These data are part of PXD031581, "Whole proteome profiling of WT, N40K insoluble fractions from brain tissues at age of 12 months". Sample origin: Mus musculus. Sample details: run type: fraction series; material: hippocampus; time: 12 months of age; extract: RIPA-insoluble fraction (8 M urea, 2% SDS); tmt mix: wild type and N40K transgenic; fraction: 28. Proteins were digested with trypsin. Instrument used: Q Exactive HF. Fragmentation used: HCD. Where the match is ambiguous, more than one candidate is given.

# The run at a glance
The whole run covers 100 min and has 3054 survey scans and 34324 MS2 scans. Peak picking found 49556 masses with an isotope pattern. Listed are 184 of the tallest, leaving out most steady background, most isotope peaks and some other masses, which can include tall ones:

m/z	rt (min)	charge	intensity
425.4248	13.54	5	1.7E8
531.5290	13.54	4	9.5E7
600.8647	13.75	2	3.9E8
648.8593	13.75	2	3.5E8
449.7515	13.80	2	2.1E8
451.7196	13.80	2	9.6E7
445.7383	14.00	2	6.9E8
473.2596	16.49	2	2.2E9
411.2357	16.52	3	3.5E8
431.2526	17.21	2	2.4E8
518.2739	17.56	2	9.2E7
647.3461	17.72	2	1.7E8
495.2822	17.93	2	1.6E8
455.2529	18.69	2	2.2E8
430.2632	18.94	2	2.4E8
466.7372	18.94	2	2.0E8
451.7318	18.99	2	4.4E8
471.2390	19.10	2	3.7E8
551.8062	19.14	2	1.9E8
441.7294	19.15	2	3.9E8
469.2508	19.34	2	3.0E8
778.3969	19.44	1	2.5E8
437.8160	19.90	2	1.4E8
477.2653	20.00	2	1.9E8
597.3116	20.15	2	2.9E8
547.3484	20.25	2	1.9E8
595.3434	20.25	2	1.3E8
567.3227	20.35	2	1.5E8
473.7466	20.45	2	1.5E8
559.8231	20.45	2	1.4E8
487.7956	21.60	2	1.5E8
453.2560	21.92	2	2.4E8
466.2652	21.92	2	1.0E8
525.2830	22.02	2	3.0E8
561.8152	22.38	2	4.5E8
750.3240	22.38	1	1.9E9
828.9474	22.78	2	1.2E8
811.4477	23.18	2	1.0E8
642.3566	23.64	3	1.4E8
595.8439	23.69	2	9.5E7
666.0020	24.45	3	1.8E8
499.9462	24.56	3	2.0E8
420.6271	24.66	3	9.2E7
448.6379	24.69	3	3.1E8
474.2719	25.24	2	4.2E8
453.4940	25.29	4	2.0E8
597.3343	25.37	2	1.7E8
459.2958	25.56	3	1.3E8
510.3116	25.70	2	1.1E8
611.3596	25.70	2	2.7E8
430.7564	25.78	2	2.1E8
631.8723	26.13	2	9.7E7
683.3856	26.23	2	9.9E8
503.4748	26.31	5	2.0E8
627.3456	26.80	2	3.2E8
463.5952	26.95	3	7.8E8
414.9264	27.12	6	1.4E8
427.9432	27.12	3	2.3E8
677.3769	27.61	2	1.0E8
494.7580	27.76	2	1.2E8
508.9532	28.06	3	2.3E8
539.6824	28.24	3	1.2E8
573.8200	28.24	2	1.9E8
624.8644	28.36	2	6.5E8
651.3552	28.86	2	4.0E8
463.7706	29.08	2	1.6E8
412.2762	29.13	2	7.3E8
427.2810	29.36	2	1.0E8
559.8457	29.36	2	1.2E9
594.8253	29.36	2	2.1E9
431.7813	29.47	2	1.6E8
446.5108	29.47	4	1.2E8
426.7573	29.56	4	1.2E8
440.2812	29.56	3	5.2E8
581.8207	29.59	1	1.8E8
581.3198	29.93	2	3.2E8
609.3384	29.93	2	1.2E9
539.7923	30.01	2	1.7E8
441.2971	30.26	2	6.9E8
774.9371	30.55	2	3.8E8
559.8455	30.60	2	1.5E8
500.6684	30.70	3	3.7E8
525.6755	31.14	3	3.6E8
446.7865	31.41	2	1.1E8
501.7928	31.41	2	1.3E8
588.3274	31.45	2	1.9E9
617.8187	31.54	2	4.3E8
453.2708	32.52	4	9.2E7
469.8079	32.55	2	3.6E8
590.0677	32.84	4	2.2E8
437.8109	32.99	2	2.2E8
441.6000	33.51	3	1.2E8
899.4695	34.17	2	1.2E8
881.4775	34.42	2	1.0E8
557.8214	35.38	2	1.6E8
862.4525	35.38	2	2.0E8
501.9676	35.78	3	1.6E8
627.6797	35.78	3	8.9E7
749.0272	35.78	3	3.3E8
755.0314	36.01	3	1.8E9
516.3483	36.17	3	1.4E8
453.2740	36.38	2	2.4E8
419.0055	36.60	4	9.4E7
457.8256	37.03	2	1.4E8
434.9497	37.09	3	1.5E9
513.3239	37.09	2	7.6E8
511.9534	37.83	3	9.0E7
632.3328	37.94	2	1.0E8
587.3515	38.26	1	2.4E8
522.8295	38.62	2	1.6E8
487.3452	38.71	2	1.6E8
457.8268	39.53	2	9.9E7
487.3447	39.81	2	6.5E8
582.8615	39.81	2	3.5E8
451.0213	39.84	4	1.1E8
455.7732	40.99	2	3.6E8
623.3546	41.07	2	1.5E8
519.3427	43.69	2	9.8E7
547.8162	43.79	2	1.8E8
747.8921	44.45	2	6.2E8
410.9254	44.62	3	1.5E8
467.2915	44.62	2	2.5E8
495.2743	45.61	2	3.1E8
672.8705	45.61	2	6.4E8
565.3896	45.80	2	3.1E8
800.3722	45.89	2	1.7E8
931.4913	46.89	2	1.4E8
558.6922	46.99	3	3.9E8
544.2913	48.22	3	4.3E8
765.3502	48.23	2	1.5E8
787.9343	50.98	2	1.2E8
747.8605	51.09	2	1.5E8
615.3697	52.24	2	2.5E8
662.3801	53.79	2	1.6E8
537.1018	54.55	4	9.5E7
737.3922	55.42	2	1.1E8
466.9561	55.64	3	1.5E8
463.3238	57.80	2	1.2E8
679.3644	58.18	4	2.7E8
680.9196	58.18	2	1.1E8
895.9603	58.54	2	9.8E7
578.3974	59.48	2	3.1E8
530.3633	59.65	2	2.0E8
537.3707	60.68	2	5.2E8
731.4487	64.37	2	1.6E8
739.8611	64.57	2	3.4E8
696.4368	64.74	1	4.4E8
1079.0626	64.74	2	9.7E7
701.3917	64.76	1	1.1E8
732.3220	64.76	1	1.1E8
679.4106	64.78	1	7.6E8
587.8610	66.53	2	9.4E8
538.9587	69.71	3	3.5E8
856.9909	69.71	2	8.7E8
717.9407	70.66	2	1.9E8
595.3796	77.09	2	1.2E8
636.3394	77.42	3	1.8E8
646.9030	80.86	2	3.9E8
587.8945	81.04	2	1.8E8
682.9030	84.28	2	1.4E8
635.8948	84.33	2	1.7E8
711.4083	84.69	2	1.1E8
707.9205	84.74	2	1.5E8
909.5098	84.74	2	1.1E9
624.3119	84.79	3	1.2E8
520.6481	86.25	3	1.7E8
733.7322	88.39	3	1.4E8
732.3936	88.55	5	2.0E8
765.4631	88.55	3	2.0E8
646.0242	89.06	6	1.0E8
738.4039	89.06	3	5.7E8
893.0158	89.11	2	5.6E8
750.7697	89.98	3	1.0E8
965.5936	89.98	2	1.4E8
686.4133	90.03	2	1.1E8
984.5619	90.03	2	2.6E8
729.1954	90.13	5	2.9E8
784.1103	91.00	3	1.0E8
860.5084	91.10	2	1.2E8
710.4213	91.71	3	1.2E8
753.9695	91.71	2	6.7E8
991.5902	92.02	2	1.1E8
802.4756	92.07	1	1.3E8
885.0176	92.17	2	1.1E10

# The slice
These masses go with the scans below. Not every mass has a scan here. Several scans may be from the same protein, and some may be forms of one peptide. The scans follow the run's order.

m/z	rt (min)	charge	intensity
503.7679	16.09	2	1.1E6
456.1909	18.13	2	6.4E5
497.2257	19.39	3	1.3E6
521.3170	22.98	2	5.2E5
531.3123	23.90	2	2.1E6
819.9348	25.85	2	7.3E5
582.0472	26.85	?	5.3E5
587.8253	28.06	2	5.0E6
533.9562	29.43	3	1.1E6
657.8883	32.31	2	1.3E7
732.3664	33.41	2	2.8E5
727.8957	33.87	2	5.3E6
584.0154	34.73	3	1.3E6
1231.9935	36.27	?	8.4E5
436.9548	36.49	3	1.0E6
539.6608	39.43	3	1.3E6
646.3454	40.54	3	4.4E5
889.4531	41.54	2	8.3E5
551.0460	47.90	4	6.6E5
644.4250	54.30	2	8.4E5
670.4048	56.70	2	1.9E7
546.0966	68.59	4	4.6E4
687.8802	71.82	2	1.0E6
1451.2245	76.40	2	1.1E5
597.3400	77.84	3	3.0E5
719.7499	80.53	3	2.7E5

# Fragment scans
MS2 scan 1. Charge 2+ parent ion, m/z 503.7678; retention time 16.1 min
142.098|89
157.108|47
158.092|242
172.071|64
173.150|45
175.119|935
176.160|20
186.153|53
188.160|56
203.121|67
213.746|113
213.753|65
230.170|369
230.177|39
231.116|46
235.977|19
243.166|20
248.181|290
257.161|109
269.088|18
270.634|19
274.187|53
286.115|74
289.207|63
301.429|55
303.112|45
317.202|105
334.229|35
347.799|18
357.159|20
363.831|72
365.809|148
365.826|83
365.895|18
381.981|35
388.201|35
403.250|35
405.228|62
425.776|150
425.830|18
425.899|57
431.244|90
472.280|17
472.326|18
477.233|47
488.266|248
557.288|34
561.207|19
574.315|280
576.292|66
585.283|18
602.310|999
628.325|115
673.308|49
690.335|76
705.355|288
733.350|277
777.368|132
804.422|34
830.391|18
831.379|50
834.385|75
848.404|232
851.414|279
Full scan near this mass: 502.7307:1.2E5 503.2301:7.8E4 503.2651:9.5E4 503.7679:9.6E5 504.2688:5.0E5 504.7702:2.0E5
Peak labels: 175.119 (y1 +R), 274.187 (y2 +V), 405.228 (y3 +M), 576.292 (y5 +GN), 690.335 (y6 +N), 317.202 (b1 +(tmt)-S), 431.244 (b2 +N), 488.266 (b3 +G), 602.310 (b4 +N), 733.350 (b5 +M), 157.108 (y1-H2O), 158.092 (y1-NH3), 257.161 (y2-NH3), 388.201 (y3-NH3), 673.308 (y6-NH3), 585.283 (b4-NH3), 289.207 (a1), 403.250 (a2), 574.315 (a4), 705.355 (a5), 172.071 (internal NG), 203.121 (internal MV-CO), 231.116 (internal MV), 286.115 (internal NGN), 303.112 (internal GNM), 230.170 (tag ion)
Call: (tmt)-SNGNMVR
Reliability: 0.99
From: Centrosomal protein of 57 kDa (Cep57, Q8CEE0)

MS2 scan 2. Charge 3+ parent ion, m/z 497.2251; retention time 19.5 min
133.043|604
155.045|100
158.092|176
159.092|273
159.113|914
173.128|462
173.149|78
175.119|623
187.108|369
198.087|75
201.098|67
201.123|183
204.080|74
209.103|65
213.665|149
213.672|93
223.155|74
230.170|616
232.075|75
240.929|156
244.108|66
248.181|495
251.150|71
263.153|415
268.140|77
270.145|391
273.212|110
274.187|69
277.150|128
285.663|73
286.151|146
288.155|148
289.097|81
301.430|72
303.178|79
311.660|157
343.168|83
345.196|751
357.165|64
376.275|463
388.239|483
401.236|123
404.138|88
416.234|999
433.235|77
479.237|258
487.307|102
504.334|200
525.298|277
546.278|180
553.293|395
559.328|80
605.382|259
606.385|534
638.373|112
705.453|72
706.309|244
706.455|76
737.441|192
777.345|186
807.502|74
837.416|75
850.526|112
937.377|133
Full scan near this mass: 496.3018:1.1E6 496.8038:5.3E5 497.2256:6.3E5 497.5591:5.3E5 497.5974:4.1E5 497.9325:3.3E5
Peak labels: 175.119 (y1 +R), 303.178 (y2 +Q), 546.278 (y4 +GW), 706.309 (y5 +C(cam)), 777.345 (y6 +A), 937.377 (y7 +C(cam)), 345.196 (b1 +(tmt)-D), 416.234 (b2 +A), 553.293 (b3 +H), 277.150 (b3++), 357.165 (b4++ +C(cam)), 158.092 (y1-NH3), 286.151 (y2-NH3), 388.239 (a2), 525.298 (a3), 289.097 (internal AC(cam)G), 404.138 (internal C(cam)GW), 133.043 (immonium C(cam)), 159.092 (immonium W), 230.170 (tag ion)
Call: (tmt)-DAHC(cam)AC(cam)GWQR
Reliability: 0.99
From: Isoform 4 of Disks large homolog 2 (Dlg2, Q91XM9-4) (or a close relative)

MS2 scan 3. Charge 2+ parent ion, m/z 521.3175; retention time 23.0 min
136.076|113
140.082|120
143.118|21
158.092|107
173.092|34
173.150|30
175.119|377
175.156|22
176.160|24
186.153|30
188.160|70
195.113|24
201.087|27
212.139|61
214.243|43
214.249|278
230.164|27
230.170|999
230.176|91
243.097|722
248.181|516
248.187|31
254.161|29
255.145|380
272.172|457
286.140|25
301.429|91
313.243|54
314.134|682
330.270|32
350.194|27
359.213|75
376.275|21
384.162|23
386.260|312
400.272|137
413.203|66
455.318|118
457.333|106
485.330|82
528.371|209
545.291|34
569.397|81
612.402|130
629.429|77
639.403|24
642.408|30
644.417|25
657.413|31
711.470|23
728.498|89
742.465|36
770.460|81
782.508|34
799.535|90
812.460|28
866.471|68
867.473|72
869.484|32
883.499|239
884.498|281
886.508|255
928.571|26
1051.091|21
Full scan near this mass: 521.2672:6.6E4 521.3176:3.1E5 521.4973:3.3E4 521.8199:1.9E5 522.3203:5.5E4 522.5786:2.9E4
Peak labels: 175.119 (y1 +R), 272.172 (y2 +P), 629.429 (y3 +K(tmt)), 728.498 (y4 +V), 799.535 (y5 +A), 400.272 (y5++), 928.571 (y6 +E), 243.097 (b2 +(ac)-AE), 314.134 (b3 +A), 413.203 (b4 +V), 770.460 (b5 +K(tmt)), 158.092 (y1-NH3), 254.161 (y2-H2O), 255.145 (y2-NH3), 612.402 (y3-NH3), 711.470 (y4-NH3), 782.508 (y5-NH3), 286.140 (a3), 742.465 (a5), 173.092 (internal EA-CO), 201.087 (internal EA), 455.318 (internal K(tmt)P), 457.333 (internal VK(tmt)), 528.371 (internal AVK(tmt)), 657.413 (internal EAVK(tmt)), 230.170 (tag ion)
Call: (ac)-AEAVK(tmt)PR
Reliability: 0.99
From: Ectopic P granules protein 5 homolog (Epg5, Q80TA9)

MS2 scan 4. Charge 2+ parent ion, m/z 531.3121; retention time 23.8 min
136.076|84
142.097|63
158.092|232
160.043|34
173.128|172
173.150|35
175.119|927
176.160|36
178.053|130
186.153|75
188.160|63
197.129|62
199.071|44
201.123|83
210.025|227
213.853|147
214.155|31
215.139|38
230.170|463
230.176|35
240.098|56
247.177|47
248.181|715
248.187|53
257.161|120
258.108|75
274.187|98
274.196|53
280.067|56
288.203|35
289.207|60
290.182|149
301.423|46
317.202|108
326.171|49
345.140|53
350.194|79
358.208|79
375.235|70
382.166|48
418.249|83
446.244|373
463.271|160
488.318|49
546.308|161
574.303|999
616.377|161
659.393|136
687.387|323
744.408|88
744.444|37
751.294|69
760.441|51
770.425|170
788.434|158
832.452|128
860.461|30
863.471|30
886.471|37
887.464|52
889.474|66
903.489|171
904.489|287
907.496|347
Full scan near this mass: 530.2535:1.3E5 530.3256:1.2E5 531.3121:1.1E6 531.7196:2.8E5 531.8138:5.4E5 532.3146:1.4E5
Peak labels: 175.119 (y1 +R), 274.187 (y2 +V), 375.235 (y3 +T), 488.318 (y4 +I), 616.377 (y5 +Q), 317.202 (b1 +(tmt)-S), 446.244 (b2 +E), 574.303 (b3 +Q), 687.387 (b4 +I), 788.434 (b5 +T), 158.092 (y1-NH3), 257.161 (y2-NH3), 358.208 (y3-NH3), 770.425 (b5-H2O), 289.207 (a1), 418.249 (a2), 546.308 (a3), 659.393 (a4), 760.441 (a5), 173.128 (internal TV-CO), 197.129 (internal IT-H2O), 201.123 (internal TV), 215.139 (internal IT), 240.098 (internal EQ-H2O), 258.108 (internal EQ), 230.170 (tag ion)
Call: (tmt)-SEQITVR
Reliability: 0.99
From: Inactive dipeptidyl peptidase 10 (Dpp10, Q6NXK7)

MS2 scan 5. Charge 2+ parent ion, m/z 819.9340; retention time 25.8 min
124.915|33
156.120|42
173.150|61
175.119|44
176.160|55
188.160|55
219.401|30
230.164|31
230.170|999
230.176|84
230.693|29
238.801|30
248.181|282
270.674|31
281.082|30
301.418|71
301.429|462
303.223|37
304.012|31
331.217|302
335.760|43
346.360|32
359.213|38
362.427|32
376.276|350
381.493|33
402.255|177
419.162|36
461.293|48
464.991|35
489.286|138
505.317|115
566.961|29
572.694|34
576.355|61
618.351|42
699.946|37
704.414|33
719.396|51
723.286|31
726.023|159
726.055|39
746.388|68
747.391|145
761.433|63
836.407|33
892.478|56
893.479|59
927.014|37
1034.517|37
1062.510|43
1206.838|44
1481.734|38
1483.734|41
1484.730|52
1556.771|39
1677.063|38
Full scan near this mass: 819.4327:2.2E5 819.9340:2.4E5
Peak labels: 376.276 (y1 +K(tmt)), 505.317 (y2 +E), 576.355 (y3 +A), 704.414 (y4 +Q), 761.433 (y5 +G), 892.478 (y6 +M), 331.217 (b1 +(tmt)-T), 402.255 (b2 +A), 489.286 (b3 +S), 746.388 (b5 +QE), 1062.510 (b8 +MGQ), 303.223 (a1), 461.293 (a3), 1034.517 (a8), 230.170 (tag ion), 747.391 (b5 isotope), 893.479 (y6 isotope)
Call: (tmt)-TASQEMGQAEK(tmt) isolated at M+1
Reliability: 0.99
From: Protein inscuteable homolog (Insc, Q3HNM7)

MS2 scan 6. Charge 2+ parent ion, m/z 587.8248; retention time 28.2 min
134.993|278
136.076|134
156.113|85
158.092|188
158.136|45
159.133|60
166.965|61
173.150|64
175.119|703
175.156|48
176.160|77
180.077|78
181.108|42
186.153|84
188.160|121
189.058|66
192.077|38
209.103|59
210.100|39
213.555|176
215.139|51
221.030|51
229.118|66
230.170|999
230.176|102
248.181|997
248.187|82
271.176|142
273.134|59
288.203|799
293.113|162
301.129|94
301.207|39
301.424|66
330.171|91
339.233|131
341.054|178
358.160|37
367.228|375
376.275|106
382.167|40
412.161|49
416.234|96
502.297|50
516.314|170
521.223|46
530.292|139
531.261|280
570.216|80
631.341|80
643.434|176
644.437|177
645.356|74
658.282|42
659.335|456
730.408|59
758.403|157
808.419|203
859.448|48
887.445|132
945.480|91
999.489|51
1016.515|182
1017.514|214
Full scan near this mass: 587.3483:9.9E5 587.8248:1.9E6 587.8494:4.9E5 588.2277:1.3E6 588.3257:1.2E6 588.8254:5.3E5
Peak labels: 175.119 (y1 +R), 288.203 (y2 +I), 516.314 (y4 +VE), 645.356 (y5 +E), 808.419 (y6 +Y), 367.228 (b1 +(tmt)-H), 530.292 (b2 +Y), 659.335 (b3 +E), 758.403 (b4 +V), 887.445 (b5 +E), 158.092 (y1-NH3), 271.176 (y2-NH3), 339.233 (a1), 502.297 (a2), 631.341 (a3), 730.408 (a4), 859.448 (a5), 358.160 (internal EVE), 521.223 (internal YEVE), 136.076 (immonium Y), 230.170 (tag ion)
Call: (tmt)-HYEVEIR
Reliability: 0.99
From: Very-long-chain enoyl-CoA reductase (Tecr, Q9CY27)

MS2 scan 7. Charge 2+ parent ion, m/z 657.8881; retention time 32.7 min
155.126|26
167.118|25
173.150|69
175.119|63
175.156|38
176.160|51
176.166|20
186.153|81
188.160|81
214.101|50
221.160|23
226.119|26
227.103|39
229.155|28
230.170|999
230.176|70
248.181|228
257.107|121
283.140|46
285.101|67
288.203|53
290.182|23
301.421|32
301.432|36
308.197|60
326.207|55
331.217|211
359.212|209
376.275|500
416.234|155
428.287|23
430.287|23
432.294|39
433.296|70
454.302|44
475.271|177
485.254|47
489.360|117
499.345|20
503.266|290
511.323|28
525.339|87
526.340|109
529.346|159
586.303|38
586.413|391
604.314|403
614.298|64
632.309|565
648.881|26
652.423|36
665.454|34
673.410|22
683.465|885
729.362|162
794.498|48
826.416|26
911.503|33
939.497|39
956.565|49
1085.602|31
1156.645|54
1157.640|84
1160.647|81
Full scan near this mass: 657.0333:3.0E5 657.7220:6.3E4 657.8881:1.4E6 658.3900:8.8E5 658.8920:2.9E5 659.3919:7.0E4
Peak labels: 376.275 (y1 +K(tmt)), 489.360 (y2 +L), 586.413 (y3 +P), 683.465 (y4 +P), 956.565 (y7 +GSE), 359.212 (b1 +(tmt)-E), 416.234 (b2 +G), 503.266 (b3 +S), 632.309 (b4 +E), 729.362 (b5 +P), 826.416 (b6 +P), 939.497 (b7 +L), 665.454 (y4-H2O), 794.498 (y5-H2O), 485.254 (b3-H2O), 614.298 (b4-H2O), 331.217 (a1), 475.271 (a3), 604.314 (a4), 911.503 (a7), 648.881 (precursor-H2O++), 227.103 (internal EP), 308.197 (internal PPL), 230.170 (tag ion)
Call: (tmt)-EGSEPPLK(tmt)
Reliability: 0.99
From: Cell adhesion molecule 3 (Cadm3, Q99N28)

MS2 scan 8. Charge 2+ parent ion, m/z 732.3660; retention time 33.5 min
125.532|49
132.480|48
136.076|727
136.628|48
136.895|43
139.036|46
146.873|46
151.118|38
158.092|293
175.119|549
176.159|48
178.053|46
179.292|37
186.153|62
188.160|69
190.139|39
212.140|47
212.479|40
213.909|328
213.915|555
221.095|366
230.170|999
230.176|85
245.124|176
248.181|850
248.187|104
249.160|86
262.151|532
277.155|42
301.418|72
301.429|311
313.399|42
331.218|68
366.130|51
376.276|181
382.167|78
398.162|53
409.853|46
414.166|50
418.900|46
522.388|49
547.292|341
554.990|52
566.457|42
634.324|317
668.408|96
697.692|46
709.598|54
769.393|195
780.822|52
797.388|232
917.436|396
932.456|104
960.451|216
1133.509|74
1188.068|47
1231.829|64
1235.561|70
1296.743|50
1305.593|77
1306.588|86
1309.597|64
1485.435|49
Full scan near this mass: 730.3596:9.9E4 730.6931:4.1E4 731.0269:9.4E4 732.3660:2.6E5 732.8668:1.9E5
Peak labels: 175.119 (y1 +R), 262.151 (y2 +S), 917.436 (y7), 1133.509 (y9 +TD), 331.218 (b1 +(tmt)-T), 547.292 (b3 +TD), 634.324 (b4 +S), 797.388 (b5 +Y), 960.451 (b6 +Y), 158.092 (y1-NH3), 245.124 (y2-NH3), 769.393 (a5), 932.456 (a6), 366.130 (internal DSY), 414.166 (internal SYY), 136.076 (immonium Y), 230.170 (tag ion)
Call: (tmt)-TTDSYYLESR
Reliability: 0.99
From: Dual specificity protein kinase CLK1 (Clk1, P22518)

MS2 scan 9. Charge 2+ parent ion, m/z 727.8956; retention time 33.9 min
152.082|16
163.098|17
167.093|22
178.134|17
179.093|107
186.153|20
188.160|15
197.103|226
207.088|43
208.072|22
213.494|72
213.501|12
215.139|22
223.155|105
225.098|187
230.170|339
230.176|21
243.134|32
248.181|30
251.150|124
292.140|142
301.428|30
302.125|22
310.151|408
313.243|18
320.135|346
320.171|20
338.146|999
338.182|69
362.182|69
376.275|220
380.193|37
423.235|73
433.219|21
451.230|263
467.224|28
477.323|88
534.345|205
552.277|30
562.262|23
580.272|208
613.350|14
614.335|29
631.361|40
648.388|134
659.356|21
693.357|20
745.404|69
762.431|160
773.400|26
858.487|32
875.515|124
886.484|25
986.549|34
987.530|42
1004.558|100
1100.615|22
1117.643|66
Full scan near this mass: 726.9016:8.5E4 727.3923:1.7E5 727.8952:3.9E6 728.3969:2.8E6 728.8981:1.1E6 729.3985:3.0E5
Peak labels: 376.275 (y1 +K(tmt)), 477.323 (y2 +T), 534.345 (y3 +G), 648.388 (y4 +N), 762.431 (y5 +N), 875.515 (y6 +L), 1004.558 (y7 +E), 1117.643 (y8 +L), 338.146 (b3 +(ac)-ASH), 451.230 (b4 +L), 580.272 (b5 +E), 693.357 (b6 +L), 631.361 (y4-NH3), 745.404 (y5-NH3), 858.487 (y6-NH3), 986.549 (y7-H2O), 987.530 (y7-NH3), 1100.615 (y8-NH3), 320.135 (b3-H2O), 433.219 (b4-H2O), 562.262 (b5-H2O), 310.151 (a3), 423.235 (a4), 552.277 (a5), 197.103 (internal SH-CO), 207.088 (internal SH-H2O), 215.139 (internal LE-CO), 223.155 (internal HL-CO), 225.098 (internal SH), 243.134 (internal LE), 251.150 (internal HL), 320.171 (internal SHL-H2O), 338.182 (internal SHL), 362.182 (internal HLE-H2O), 380.193 (internal HLE), 467.224 (internal SHLE), 230.170 (tag ion)
Call: (ac)-ASHLELNNGTK(tmt)
Reliability: 0.99
From: Aldo-keto reductase family 1 member B1 (Akr1b1, P45376)

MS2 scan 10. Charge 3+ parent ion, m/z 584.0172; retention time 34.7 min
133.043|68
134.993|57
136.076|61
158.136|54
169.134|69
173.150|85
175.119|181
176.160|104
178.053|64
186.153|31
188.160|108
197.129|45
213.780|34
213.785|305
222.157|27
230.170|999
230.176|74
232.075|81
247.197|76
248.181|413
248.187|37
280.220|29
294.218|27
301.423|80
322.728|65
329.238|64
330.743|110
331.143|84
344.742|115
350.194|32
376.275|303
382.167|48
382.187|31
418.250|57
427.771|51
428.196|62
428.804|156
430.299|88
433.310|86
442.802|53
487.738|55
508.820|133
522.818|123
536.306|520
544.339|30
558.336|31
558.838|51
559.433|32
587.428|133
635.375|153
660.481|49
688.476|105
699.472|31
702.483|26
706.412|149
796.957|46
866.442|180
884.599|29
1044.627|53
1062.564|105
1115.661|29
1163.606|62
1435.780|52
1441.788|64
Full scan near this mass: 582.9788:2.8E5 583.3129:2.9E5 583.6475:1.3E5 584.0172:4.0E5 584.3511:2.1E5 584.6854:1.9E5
Peak labels: 376.275 (y1 +K(tmt)), 536.306 (y2 +C(cam)), 635.375 (y3 +V), 706.412 (y4 +A), 866.442 (y5 +C(cam)), 1062.564 (y7 +PV), 1163.606 (y8 +T), 587.428 (b1 +(tmt)-K(tmt)), 294.218 (b1++), 688.476 (b2 +T), 344.742 (b2++), 884.599 (b4 +PV), 442.802 (b4++), 1044.627 (b5 +C(cam)), 522.818 (b5++), 1115.661 (b6 +A), 558.336 (b6++), 559.433 (a1), 660.481 (a2), 331.143 (internal VC(cam)A), 428.196 (internal PVC(cam)A), 133.043 (immonium C(cam)), 230.170 (tag ion)
Call: (tmt)-K(tmt)TPVC(cam)AVC(cam)K(tmt)
Reliability: 0.99
From: Tensin-2 (Tns2, Q8CGB6)

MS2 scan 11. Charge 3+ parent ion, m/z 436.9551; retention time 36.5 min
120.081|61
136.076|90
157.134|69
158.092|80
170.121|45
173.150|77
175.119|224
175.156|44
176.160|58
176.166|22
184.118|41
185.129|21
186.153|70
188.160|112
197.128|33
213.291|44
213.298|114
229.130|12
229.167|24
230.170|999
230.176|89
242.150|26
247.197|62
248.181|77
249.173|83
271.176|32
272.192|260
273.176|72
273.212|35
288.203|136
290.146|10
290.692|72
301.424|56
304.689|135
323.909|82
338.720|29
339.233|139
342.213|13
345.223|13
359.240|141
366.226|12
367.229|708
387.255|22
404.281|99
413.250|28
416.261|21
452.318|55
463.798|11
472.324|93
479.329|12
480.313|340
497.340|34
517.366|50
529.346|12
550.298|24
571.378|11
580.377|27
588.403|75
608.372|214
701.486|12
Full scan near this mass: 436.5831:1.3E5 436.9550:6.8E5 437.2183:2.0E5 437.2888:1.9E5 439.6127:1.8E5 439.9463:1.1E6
Peak labels: 175.119 (y1 +R), 367.229 (b1 +(tmt)-H), 184.118 (b1++), 480.313 (b2 +I), 608.372 (b3 +Q), 304.689 (b3++), 158.092 (y1-NH3), 339.233 (a1), 452.318 (a2), 580.377 (a3), 230.170 (tag ion)
Call: (tmt)-HIQALAIRR isolated at M+2
Reliability: 0.55
From: Insulin-degrading enzyme (Ide, Q9JHR7), if the peptide is right

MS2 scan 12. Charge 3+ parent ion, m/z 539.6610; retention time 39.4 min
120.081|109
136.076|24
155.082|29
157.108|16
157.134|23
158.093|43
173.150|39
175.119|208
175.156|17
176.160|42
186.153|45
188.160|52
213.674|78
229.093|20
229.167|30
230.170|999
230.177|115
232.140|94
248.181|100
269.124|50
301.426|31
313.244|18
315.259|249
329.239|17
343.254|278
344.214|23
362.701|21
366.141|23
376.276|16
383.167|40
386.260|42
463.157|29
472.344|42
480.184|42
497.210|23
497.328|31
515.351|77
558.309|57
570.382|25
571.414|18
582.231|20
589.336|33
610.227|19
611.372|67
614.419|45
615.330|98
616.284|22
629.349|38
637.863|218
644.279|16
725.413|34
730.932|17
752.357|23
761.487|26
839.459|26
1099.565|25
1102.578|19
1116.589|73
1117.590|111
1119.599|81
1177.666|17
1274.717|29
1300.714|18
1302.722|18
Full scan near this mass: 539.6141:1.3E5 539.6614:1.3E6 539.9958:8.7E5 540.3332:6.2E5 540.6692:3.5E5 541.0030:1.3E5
Peak labels: none made
Call: no reliable match

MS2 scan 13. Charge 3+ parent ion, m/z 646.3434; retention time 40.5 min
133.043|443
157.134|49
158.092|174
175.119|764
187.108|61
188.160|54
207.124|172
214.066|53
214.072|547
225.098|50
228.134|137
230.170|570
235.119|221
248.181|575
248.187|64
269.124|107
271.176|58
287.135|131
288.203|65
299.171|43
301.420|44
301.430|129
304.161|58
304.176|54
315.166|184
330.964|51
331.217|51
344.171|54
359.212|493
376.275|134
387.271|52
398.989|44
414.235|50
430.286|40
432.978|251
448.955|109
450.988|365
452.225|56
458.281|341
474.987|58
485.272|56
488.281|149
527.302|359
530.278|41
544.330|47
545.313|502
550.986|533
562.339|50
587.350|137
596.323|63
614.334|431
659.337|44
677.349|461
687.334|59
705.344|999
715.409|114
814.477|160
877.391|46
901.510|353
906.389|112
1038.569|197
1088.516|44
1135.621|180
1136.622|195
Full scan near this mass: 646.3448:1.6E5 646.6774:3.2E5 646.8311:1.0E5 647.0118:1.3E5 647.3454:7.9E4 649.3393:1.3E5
Peak labels: 175.119 (y1 +R), 304.161 (y2 +E), 488.281 (y4 +AI), 587.350 (y5 +V), 715.409 (y6 +Q), 814.477 (y7 +V), 901.510 (y8 +S), 1038.569 (y9 +H), 1135.621 (y10 +P), 359.212 (b1 +(tmt)-E), 458.281 (b2 +V), 545.313 (b3 +S), 705.344 (b4 +C(cam)), 158.092 (y1-NH3), 287.135 (y2-NH3), 527.302 (b3-H2O), 687.334 (b4-H2O), 331.217 (a1), 430.286 (a2), 677.349 (a4), 187.108 (internal VS), 207.124 (internal PH-CO), 225.098 (internal HS), 228.134 (internal VQ), 235.119 (internal PH), 299.171 (internal QVA), 315.166 (internal SVQ), 414.235 (internal SVQV), 452.225 (internal HSVQ), 133.043 (immonium C(cam)), 230.170 (tag ion), 1136.622 (y10 isotope)
Call: (tmt)-EVSC(cam)PPHSVQVAIER
Reliability: 0.99
From: Zinc finger MYND domain-containing protein 11 (Zmynd11, D3YY86)

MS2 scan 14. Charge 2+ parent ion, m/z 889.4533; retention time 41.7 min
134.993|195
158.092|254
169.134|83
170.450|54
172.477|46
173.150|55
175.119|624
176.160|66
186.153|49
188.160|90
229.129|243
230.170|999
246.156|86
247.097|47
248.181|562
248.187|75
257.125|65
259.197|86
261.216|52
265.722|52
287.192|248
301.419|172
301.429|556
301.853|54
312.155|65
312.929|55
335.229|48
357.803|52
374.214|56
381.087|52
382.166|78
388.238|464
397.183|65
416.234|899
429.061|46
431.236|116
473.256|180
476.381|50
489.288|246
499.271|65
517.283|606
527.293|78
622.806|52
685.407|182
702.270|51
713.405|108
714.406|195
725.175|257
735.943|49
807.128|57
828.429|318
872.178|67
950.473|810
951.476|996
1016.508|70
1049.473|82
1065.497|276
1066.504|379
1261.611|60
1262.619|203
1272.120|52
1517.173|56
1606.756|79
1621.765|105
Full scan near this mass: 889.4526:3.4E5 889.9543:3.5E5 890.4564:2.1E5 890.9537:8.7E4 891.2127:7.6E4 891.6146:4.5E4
Peak labels: 175.119 (y1 +R), 246.156 (y2 +A), 374.214 (y3 +Q), 431.236 (y4 +G), 950.473 (y9), 1065.497 (y10 +N(deam)), 1261.611 (y12 +PV), 287.192 (b1 +(tmt)-G), 416.234 (b2 +E), 517.283 (b3 +T), 713.405 (b5 +PV), 828.429 (b6 +N(deam)), 1016.508 (b8 +ST), 158.092 (y1-NH3), 229.129 (y2-NH3), 527.293 (y5-NH3), 622.806 (y12-NH3++), 499.271 (b3-H2O), 259.197 (a1), 388.238 (a2), 489.288 (a3), 685.407 (a5), 257.125 (internal GQA), 312.155 (internal PVN(deam)), 230.170 (tag ion)
Call: (tmt)-GETPVN(deam)STMSIGQAR
Reliability: 0.99
From: Guanine nucleotide-binding protein G(I)/G(S)/G(O) subunit gamma-3 (Gng3, P63216)

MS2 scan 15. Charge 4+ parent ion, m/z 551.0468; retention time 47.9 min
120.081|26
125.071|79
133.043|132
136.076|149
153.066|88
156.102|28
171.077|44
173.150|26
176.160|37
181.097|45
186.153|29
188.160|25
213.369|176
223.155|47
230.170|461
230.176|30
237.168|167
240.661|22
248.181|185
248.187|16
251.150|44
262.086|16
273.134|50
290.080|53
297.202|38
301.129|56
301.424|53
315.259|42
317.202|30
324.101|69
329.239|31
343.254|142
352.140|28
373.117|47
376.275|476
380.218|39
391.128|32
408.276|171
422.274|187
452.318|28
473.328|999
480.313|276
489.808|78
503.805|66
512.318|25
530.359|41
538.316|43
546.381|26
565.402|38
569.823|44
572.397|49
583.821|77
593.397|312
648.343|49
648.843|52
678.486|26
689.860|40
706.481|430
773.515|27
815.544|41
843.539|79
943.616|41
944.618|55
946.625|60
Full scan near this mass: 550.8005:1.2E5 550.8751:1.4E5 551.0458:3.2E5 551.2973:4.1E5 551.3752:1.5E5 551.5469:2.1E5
Peak labels: 376.275 (y1 +K(tmt)), 473.328 (y2 +P), 237.168 (y2++), 343.254 (b1 +(tmt)-L), 480.313 (b2 +H), 240.661 (b2++), 593.397 (b3 +L), 297.202 (b3++), 706.481 (b4 +L), 843.539 (b5 +H), 422.274 (b5++), 503.805 (b6++ +Y), 583.821 (b7++ +C(cam)), 648.343 (b8++ +E), 689.860 (b9-H2O++), 315.259 (a1), 452.318 (a2), 565.402 (a3), 678.486 (a4), 815.544 (a5), 223.155 (internal HL-CO), 251.150 (internal HL), 262.086 (internal TC(cam)), 273.134 (internal HY-CO), 290.080 (internal C(cam)E), 301.129 (internal HY), 324.101 (internal YC(cam)), 373.117 (internal C(cam)ET-H2O), 391.128 (internal C(cam)ET), 133.043 (immonium C(cam)), 136.076 (immonium Y), 230.170 (tag ion), 648.843 (b8++ isotope)
Call: (tmt)-LHLLHYC(cam)ETC(cam)TAPK(tmt)
Reliability: 0.99
From: Ectopic P granules protein 5 homolog (Epg5, Q80TA9)

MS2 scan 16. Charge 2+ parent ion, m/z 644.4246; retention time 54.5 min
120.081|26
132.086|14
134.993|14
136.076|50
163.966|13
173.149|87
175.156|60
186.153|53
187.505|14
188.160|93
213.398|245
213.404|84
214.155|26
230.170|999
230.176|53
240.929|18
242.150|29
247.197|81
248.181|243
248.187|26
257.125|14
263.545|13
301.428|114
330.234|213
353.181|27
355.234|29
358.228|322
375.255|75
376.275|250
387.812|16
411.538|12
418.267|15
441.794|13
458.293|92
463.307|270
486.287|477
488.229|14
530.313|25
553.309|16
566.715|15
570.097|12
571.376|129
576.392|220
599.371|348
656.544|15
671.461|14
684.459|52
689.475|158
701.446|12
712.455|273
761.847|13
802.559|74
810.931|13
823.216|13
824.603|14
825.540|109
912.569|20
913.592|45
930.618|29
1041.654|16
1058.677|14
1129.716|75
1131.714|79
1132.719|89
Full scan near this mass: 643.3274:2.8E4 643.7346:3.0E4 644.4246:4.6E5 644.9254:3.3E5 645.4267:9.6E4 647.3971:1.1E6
Peak labels: 376.275 (y1 +K(tmt)), 463.307 (y2 +S), 576.392 (y3 +L), 689.475 (y4 +L), 802.559 (y5 +L), 930.618 (y6 +Q), 358.228 (b1 +(tmt)-Q), 486.287 (b2 +Q), 599.371 (b3 +L), 712.455 (b4 +L), 825.540 (b5 +L), 912.569 (b6 +S), 671.461 (y4-H2O), 913.592 (y6-NH3), 330.234 (a1), 458.293 (a2), 571.376 (a3), 684.459 (a4), 214.155 (internal QL-CO), 242.150 (internal QL), 355.234 (internal QLL), 230.170 (tag ion)
Call: (tmt)-QQLLLSK(tmt)
Reliability: 0.99
From: Retinoic acid-induced protein 1 (Rai1, Q61818) (or a close relative)

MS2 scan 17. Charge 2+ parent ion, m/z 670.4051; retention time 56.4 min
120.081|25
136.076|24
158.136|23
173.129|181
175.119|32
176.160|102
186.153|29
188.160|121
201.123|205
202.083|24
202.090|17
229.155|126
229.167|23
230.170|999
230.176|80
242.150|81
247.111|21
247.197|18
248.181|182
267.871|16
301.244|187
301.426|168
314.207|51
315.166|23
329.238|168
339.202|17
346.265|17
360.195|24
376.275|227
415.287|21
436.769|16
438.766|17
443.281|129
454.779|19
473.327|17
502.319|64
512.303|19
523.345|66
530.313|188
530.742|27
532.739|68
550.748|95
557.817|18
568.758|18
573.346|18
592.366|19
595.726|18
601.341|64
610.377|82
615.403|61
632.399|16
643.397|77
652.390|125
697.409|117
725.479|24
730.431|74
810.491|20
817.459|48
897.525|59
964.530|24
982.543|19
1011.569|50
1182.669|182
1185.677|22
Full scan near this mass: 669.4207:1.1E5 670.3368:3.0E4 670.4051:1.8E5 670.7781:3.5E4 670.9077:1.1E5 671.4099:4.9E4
Peak labels: 376.275 (y1 +K(tmt)), 523.345 (y2 +F), 610.377 (y3 +S), 697.409 (y4 +S), 810.491 (y5 +L), 897.525 (y6 +S), 1011.569 (y7 +N), 329.238 (b1 +(tmt)-V), 443.281 (b2 +N), 530.313 (b3 +S), 643.397 (b4 +L), 730.431 (b5 +S), 817.459 (b6 +S), 964.530 (b7 +F), 592.366 (y3-H2O), 512.303 (b3-H2O), 301.244 (a1), 415.287 (a2), 502.319 (a3), 615.403 (a4), 315.166 (internal NSL), 120.081 (immonium F), 230.170 (tag ion)
Call: (tmt)-VNSLSSFK(tmt)
Reliability: 0.99
From: Collagen alpha-2(VI) chain (Col6a2, Q02788)

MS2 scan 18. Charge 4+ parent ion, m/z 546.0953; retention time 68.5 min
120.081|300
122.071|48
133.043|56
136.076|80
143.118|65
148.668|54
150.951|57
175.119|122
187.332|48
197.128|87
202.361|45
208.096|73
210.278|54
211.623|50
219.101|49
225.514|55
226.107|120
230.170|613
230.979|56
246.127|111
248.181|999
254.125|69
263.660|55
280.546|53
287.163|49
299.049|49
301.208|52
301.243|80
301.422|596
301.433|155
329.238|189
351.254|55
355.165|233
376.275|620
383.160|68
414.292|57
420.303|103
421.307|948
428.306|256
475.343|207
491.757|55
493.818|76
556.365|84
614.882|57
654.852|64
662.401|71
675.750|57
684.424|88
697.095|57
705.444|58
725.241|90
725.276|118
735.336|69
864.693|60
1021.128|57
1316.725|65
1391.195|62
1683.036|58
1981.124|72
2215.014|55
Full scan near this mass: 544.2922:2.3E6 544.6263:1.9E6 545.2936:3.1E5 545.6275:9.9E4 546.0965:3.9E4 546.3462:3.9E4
Peak labels: 376.275 (y1 +K(tmt)), 475.343 (y2 +V), 493.818 (y7++), 614.882 (y9++ +LE), 329.238 (b1 +(tmt)-V), 428.306 (b2 +V), 556.365 (b3 +Q), 684.424 (b4 +Q), 662.401 (b10++), 301.243 (a1), 230.170 (tag ion)
Call: (tmt)-VVQQLRLEAGLNRVK(tmt)
Reliability: 0.99
From: Guanine nucleotide-binding protein G(I)/G(S)/G(O) subunit gamma-5 (Gng5, Q80SZ7)

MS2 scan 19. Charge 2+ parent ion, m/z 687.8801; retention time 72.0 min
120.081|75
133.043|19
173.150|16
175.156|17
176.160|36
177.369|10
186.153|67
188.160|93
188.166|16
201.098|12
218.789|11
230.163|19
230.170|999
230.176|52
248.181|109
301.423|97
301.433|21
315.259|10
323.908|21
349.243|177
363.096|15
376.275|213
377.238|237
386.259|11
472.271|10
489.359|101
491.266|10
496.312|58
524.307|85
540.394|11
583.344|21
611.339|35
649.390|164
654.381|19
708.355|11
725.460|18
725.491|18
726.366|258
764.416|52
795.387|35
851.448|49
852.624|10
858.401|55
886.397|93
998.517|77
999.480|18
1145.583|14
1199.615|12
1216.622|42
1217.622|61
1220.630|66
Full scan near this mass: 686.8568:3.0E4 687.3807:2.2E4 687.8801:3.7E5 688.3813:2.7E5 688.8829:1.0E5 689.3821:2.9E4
Peak labels: 376.275 (y1 +K(tmt)), 489.359 (y2 +L), 649.390 (y3 +C(cam)), 764.416 (y4 +D), 851.448 (y5 +S), 998.517 (y6 +F), 377.238 (b1 +(tmt)-F), 524.307 (b2 +F), 611.339 (b3 +S), 726.366 (b4 +D), 886.397 (b5 +C(cam)), 999.480 (b6 +L), 708.355 (b4-H2O), 349.243 (a1), 496.312 (a2), 583.344 (a3), 858.401 (a5), 363.096 (internal SDC(cam)), 120.081 (immonium F), 133.043 (immonium C(cam)), 230.170 (tag ion)
Call: (tmt)-FFSDC(cam)LK(tmt)
Reliability: 0.99
From: Inactive dipeptidyl peptidase 10 (Dpp10, Q6NXK7)

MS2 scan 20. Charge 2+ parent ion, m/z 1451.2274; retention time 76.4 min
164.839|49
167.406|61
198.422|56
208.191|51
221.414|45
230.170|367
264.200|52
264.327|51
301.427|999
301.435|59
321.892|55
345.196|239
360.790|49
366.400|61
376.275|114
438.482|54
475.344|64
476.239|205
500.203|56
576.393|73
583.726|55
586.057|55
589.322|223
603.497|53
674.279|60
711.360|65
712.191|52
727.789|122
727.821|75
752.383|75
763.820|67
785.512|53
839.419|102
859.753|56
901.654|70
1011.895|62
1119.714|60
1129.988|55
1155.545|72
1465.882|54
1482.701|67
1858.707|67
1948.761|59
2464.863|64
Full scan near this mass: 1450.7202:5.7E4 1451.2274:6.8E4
Peak labels: 376.275 (y1 +K(tmt)), 475.344 (y2 +V), 576.393 (y3 +T), 345.196 (b1 +(tmt)-D), 476.239 (b2 +M), 589.322 (b3 +L), 752.383 (b4 +Y), 839.419 (b5 +S), 230.170 (tag ion)
Call: (tmt)-DMLYSAQDQAPSVEVTDEDTVK(tmt) isolated at M+2
Reliability: 0.90
From: Solute carrier family 53 member 1 (Xpr1, Q9Z0U0)

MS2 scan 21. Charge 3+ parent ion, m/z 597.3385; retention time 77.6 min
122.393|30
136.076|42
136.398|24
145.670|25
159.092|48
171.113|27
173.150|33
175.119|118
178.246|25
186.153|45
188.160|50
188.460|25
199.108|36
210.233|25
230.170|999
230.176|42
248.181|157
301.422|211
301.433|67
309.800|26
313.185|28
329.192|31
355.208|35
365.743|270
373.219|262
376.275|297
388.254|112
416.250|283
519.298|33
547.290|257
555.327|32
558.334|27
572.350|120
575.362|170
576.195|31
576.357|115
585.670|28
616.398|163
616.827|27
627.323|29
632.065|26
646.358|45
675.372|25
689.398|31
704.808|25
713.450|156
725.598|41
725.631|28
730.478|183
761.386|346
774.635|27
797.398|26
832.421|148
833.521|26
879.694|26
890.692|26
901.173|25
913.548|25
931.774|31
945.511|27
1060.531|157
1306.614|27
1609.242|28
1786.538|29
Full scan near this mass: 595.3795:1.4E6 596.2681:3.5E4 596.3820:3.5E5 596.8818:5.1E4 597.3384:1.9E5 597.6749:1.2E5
Peak labels: 376.275 (y1 +K(tmt)), 730.478 (y4 +PTR), 365.743 (y4++), 416.250 (b1 +(tmt)-W), 547.290 (b2 +M), 646.358 (b3 +V), 761.386 (b4 +D), 832.421 (b5 +A), 945.511 (b6 +I), 1060.531 (b7 +D), 616.398 (y3-NH3), 713.450 (y4-NH3), 388.254 (a1), 519.298 (a2), 171.113 (internal PT-CO), 199.108 (internal PT), 355.208 (internal PTR), 159.092 (immonium W), 230.170 (tag ion)
Call: (tmt)-WMVDAIDPTRK(tmt)
Reliability: 0.99
From: Outer mitochondrial transmembrane helix translocase (Atad1, Q9D5T0)

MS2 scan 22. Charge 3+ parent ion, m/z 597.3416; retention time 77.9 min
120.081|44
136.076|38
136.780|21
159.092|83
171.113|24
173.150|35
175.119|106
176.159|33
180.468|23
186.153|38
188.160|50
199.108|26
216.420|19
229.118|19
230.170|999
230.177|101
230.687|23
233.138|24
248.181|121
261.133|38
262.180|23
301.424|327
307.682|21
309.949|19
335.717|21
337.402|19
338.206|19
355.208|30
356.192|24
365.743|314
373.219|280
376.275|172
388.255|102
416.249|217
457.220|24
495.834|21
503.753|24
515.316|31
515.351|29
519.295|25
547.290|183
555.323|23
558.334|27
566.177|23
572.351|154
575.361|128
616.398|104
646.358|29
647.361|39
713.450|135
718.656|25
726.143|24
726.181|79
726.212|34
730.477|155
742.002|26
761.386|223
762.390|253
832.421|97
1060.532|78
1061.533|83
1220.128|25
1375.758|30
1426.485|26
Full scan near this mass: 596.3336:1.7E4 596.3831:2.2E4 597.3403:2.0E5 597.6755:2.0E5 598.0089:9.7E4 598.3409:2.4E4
Same precursor as scan 21 and at about the same time. The peaks in common include that scan's b2, b3, b4, b5, b7, y1, y4 and y4++.
Peak labels: 376.275 (y1 +K(tmt)), 730.477 (y4 +PTR), 365.743 (y4++), 515.316 (y7++ +AID), 416.249 (b1 +(tmt)-W), 547.290 (b2 +M), 646.358 (b3 +V), 761.386 (b4 +D), 832.421 (b5 +A), 1060.532 (b7 +ID), 515.351 (y2-NH3), 616.398 (y3-NH3), 713.450 (y4-NH3), 388.255 (a1), 519.295 (a2), 355.208 (internal PTR), 159.092 (immonium W), 230.170 (tag ion), 1061.533 (b7 isotope)
Call: (tmt)-WMVDAIDPTRK(tmt)
Reliability: 0.99
From: Outer mitochondrial transmembrane helix translocase (Atad1, Q9D5T0)

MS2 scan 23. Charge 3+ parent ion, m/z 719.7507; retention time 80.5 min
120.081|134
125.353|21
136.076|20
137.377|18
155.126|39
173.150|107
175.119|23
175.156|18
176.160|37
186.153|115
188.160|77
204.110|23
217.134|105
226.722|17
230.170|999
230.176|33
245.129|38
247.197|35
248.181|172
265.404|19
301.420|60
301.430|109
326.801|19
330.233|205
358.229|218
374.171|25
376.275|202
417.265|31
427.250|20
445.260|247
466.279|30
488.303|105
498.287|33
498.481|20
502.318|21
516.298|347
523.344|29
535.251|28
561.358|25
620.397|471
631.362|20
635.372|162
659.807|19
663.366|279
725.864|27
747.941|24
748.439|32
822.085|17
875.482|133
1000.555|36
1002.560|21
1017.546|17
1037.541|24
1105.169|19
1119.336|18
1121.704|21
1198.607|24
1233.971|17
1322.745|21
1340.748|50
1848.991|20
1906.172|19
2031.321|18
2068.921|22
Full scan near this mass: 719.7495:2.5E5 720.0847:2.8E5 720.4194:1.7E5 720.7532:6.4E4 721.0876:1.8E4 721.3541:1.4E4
Peak labels: 376.275 (y1 +K(tmt)), 523.344 (y2 +F), 620.397 (y3 +P), 1121.704 (y6 +SGK(tmt)), 561.358 (y6++), 747.941 (y9++ +PFE), 358.229 (b1 +(tmt)-Q), 445.260 (b2 +S), 516.298 (b3 +A), 663.366 (b4 +F), 427.250 (b2-H2O), 498.287 (b3-H2O), 330.233 (a1), 417.265 (a2), 488.303 (a3), 635.372 (a4), 217.134 (internal FP-CO), 245.129 (internal FP), 374.171 (internal PFE), 502.318 (internal SGK(tmt)), 631.362 (internal ESGK(tmt)), 875.482 (internal PFESGK(tmt)), 120.081 (immonium F), 230.170 (tag ion), 748.439 (y9++ isotope)
Call: (tmt)-QSAFPFESGK(tmt)PFK(tmt)
Reliability: 0.99
From: Galectin-3 (Lgals3, P16110)

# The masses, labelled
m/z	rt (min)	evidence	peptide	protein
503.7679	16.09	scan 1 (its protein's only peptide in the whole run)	(tmt)-SNGNMVR	Cep57 (rests on one peptide)
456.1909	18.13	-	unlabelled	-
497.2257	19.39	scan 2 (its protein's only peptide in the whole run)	(tmt)-DAHC(cam)AC(cam)GWQR	Dlg2 (or a close relative) (rests on one peptide)
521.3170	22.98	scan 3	(ac)-AEAVK(tmt)PR	Epg5
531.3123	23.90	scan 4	(tmt)-SEQITVR	Dpp10
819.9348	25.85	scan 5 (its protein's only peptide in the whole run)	(tmt)-TASQEMGQAEK(tmt) isolated at M+1	Insc (rests on one peptide)
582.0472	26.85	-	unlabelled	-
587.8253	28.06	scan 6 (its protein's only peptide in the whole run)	(tmt)-HYEVEIR	Tecr (rests on one peptide)
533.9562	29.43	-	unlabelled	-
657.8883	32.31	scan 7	(tmt)-EGSEPPLK(tmt)	Cadm3
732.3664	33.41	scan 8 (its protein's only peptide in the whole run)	(tmt)-TTDSYYLESR	Clk1 (rests on one peptide)
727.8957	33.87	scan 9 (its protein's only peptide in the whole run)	(ac)-ASHLELNNGTK(tmt)	Akr1b1 (rests on one peptide)
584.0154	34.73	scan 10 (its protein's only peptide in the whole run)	(tmt)-K(tmt)TPVC(cam)AVC(cam)K(tmt)	Tns2 (rests on one peptide)
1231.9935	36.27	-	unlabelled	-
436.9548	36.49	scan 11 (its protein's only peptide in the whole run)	(tmt)-HIQALAIRR isolated at M+2 (uncertain)	Ide, if the peptide is right (rests on one peptide)
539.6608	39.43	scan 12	unlabelled	-
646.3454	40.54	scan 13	(tmt)-EVSC(cam)PPHSVQVAIER	Zmynd11
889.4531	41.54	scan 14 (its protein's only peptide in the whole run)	(tmt)-GETPVN(deam)STMSIGQAR	Gng3 (rests on one peptide)
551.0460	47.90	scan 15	(tmt)-LHLLHYC(cam)ETC(cam)TAPK(tmt)	Epg5
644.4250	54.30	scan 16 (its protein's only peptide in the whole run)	(tmt)-QQLLLSK(tmt)	Rai1 (or a close relative) (rests on one peptide)
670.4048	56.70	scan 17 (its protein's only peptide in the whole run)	(tmt)-VNSLSSFK(tmt)	Col6a2 (rests on one peptide)
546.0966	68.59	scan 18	(tmt)-VVQQLRLEAGLNRVK(tmt)	Gng5
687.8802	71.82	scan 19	(tmt)-FFSDC(cam)LK(tmt)	Dpp10
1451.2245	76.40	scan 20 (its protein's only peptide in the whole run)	(tmt)-DMLYSAQDQAPSVEVTDEDTVK(tmt) isolated at M+2	Xpr1 (rests on one peptide)
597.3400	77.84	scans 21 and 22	(tmt)-WMVDAIDPTRK(tmt)	Atad1
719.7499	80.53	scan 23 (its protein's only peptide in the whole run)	(tmt)-QSAFPFESGK(tmt)PFK(tmt)	Lgals3 (rests on one peptide)

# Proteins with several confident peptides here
- Scans 3 and 15: 2 peptides of Ectopic P granules protein 5 homolog (Epg5, Q80TA9). These scans cover residues 2-8 and 2022-2035 of its 2572 residues.
- Scans 4 and 19: 2 peptides of Inactive dipeptidyl peptidase 10 (Dpp10, Q6NXK7). These scans cover residues 411-417 and 777-783 of its 797 residues.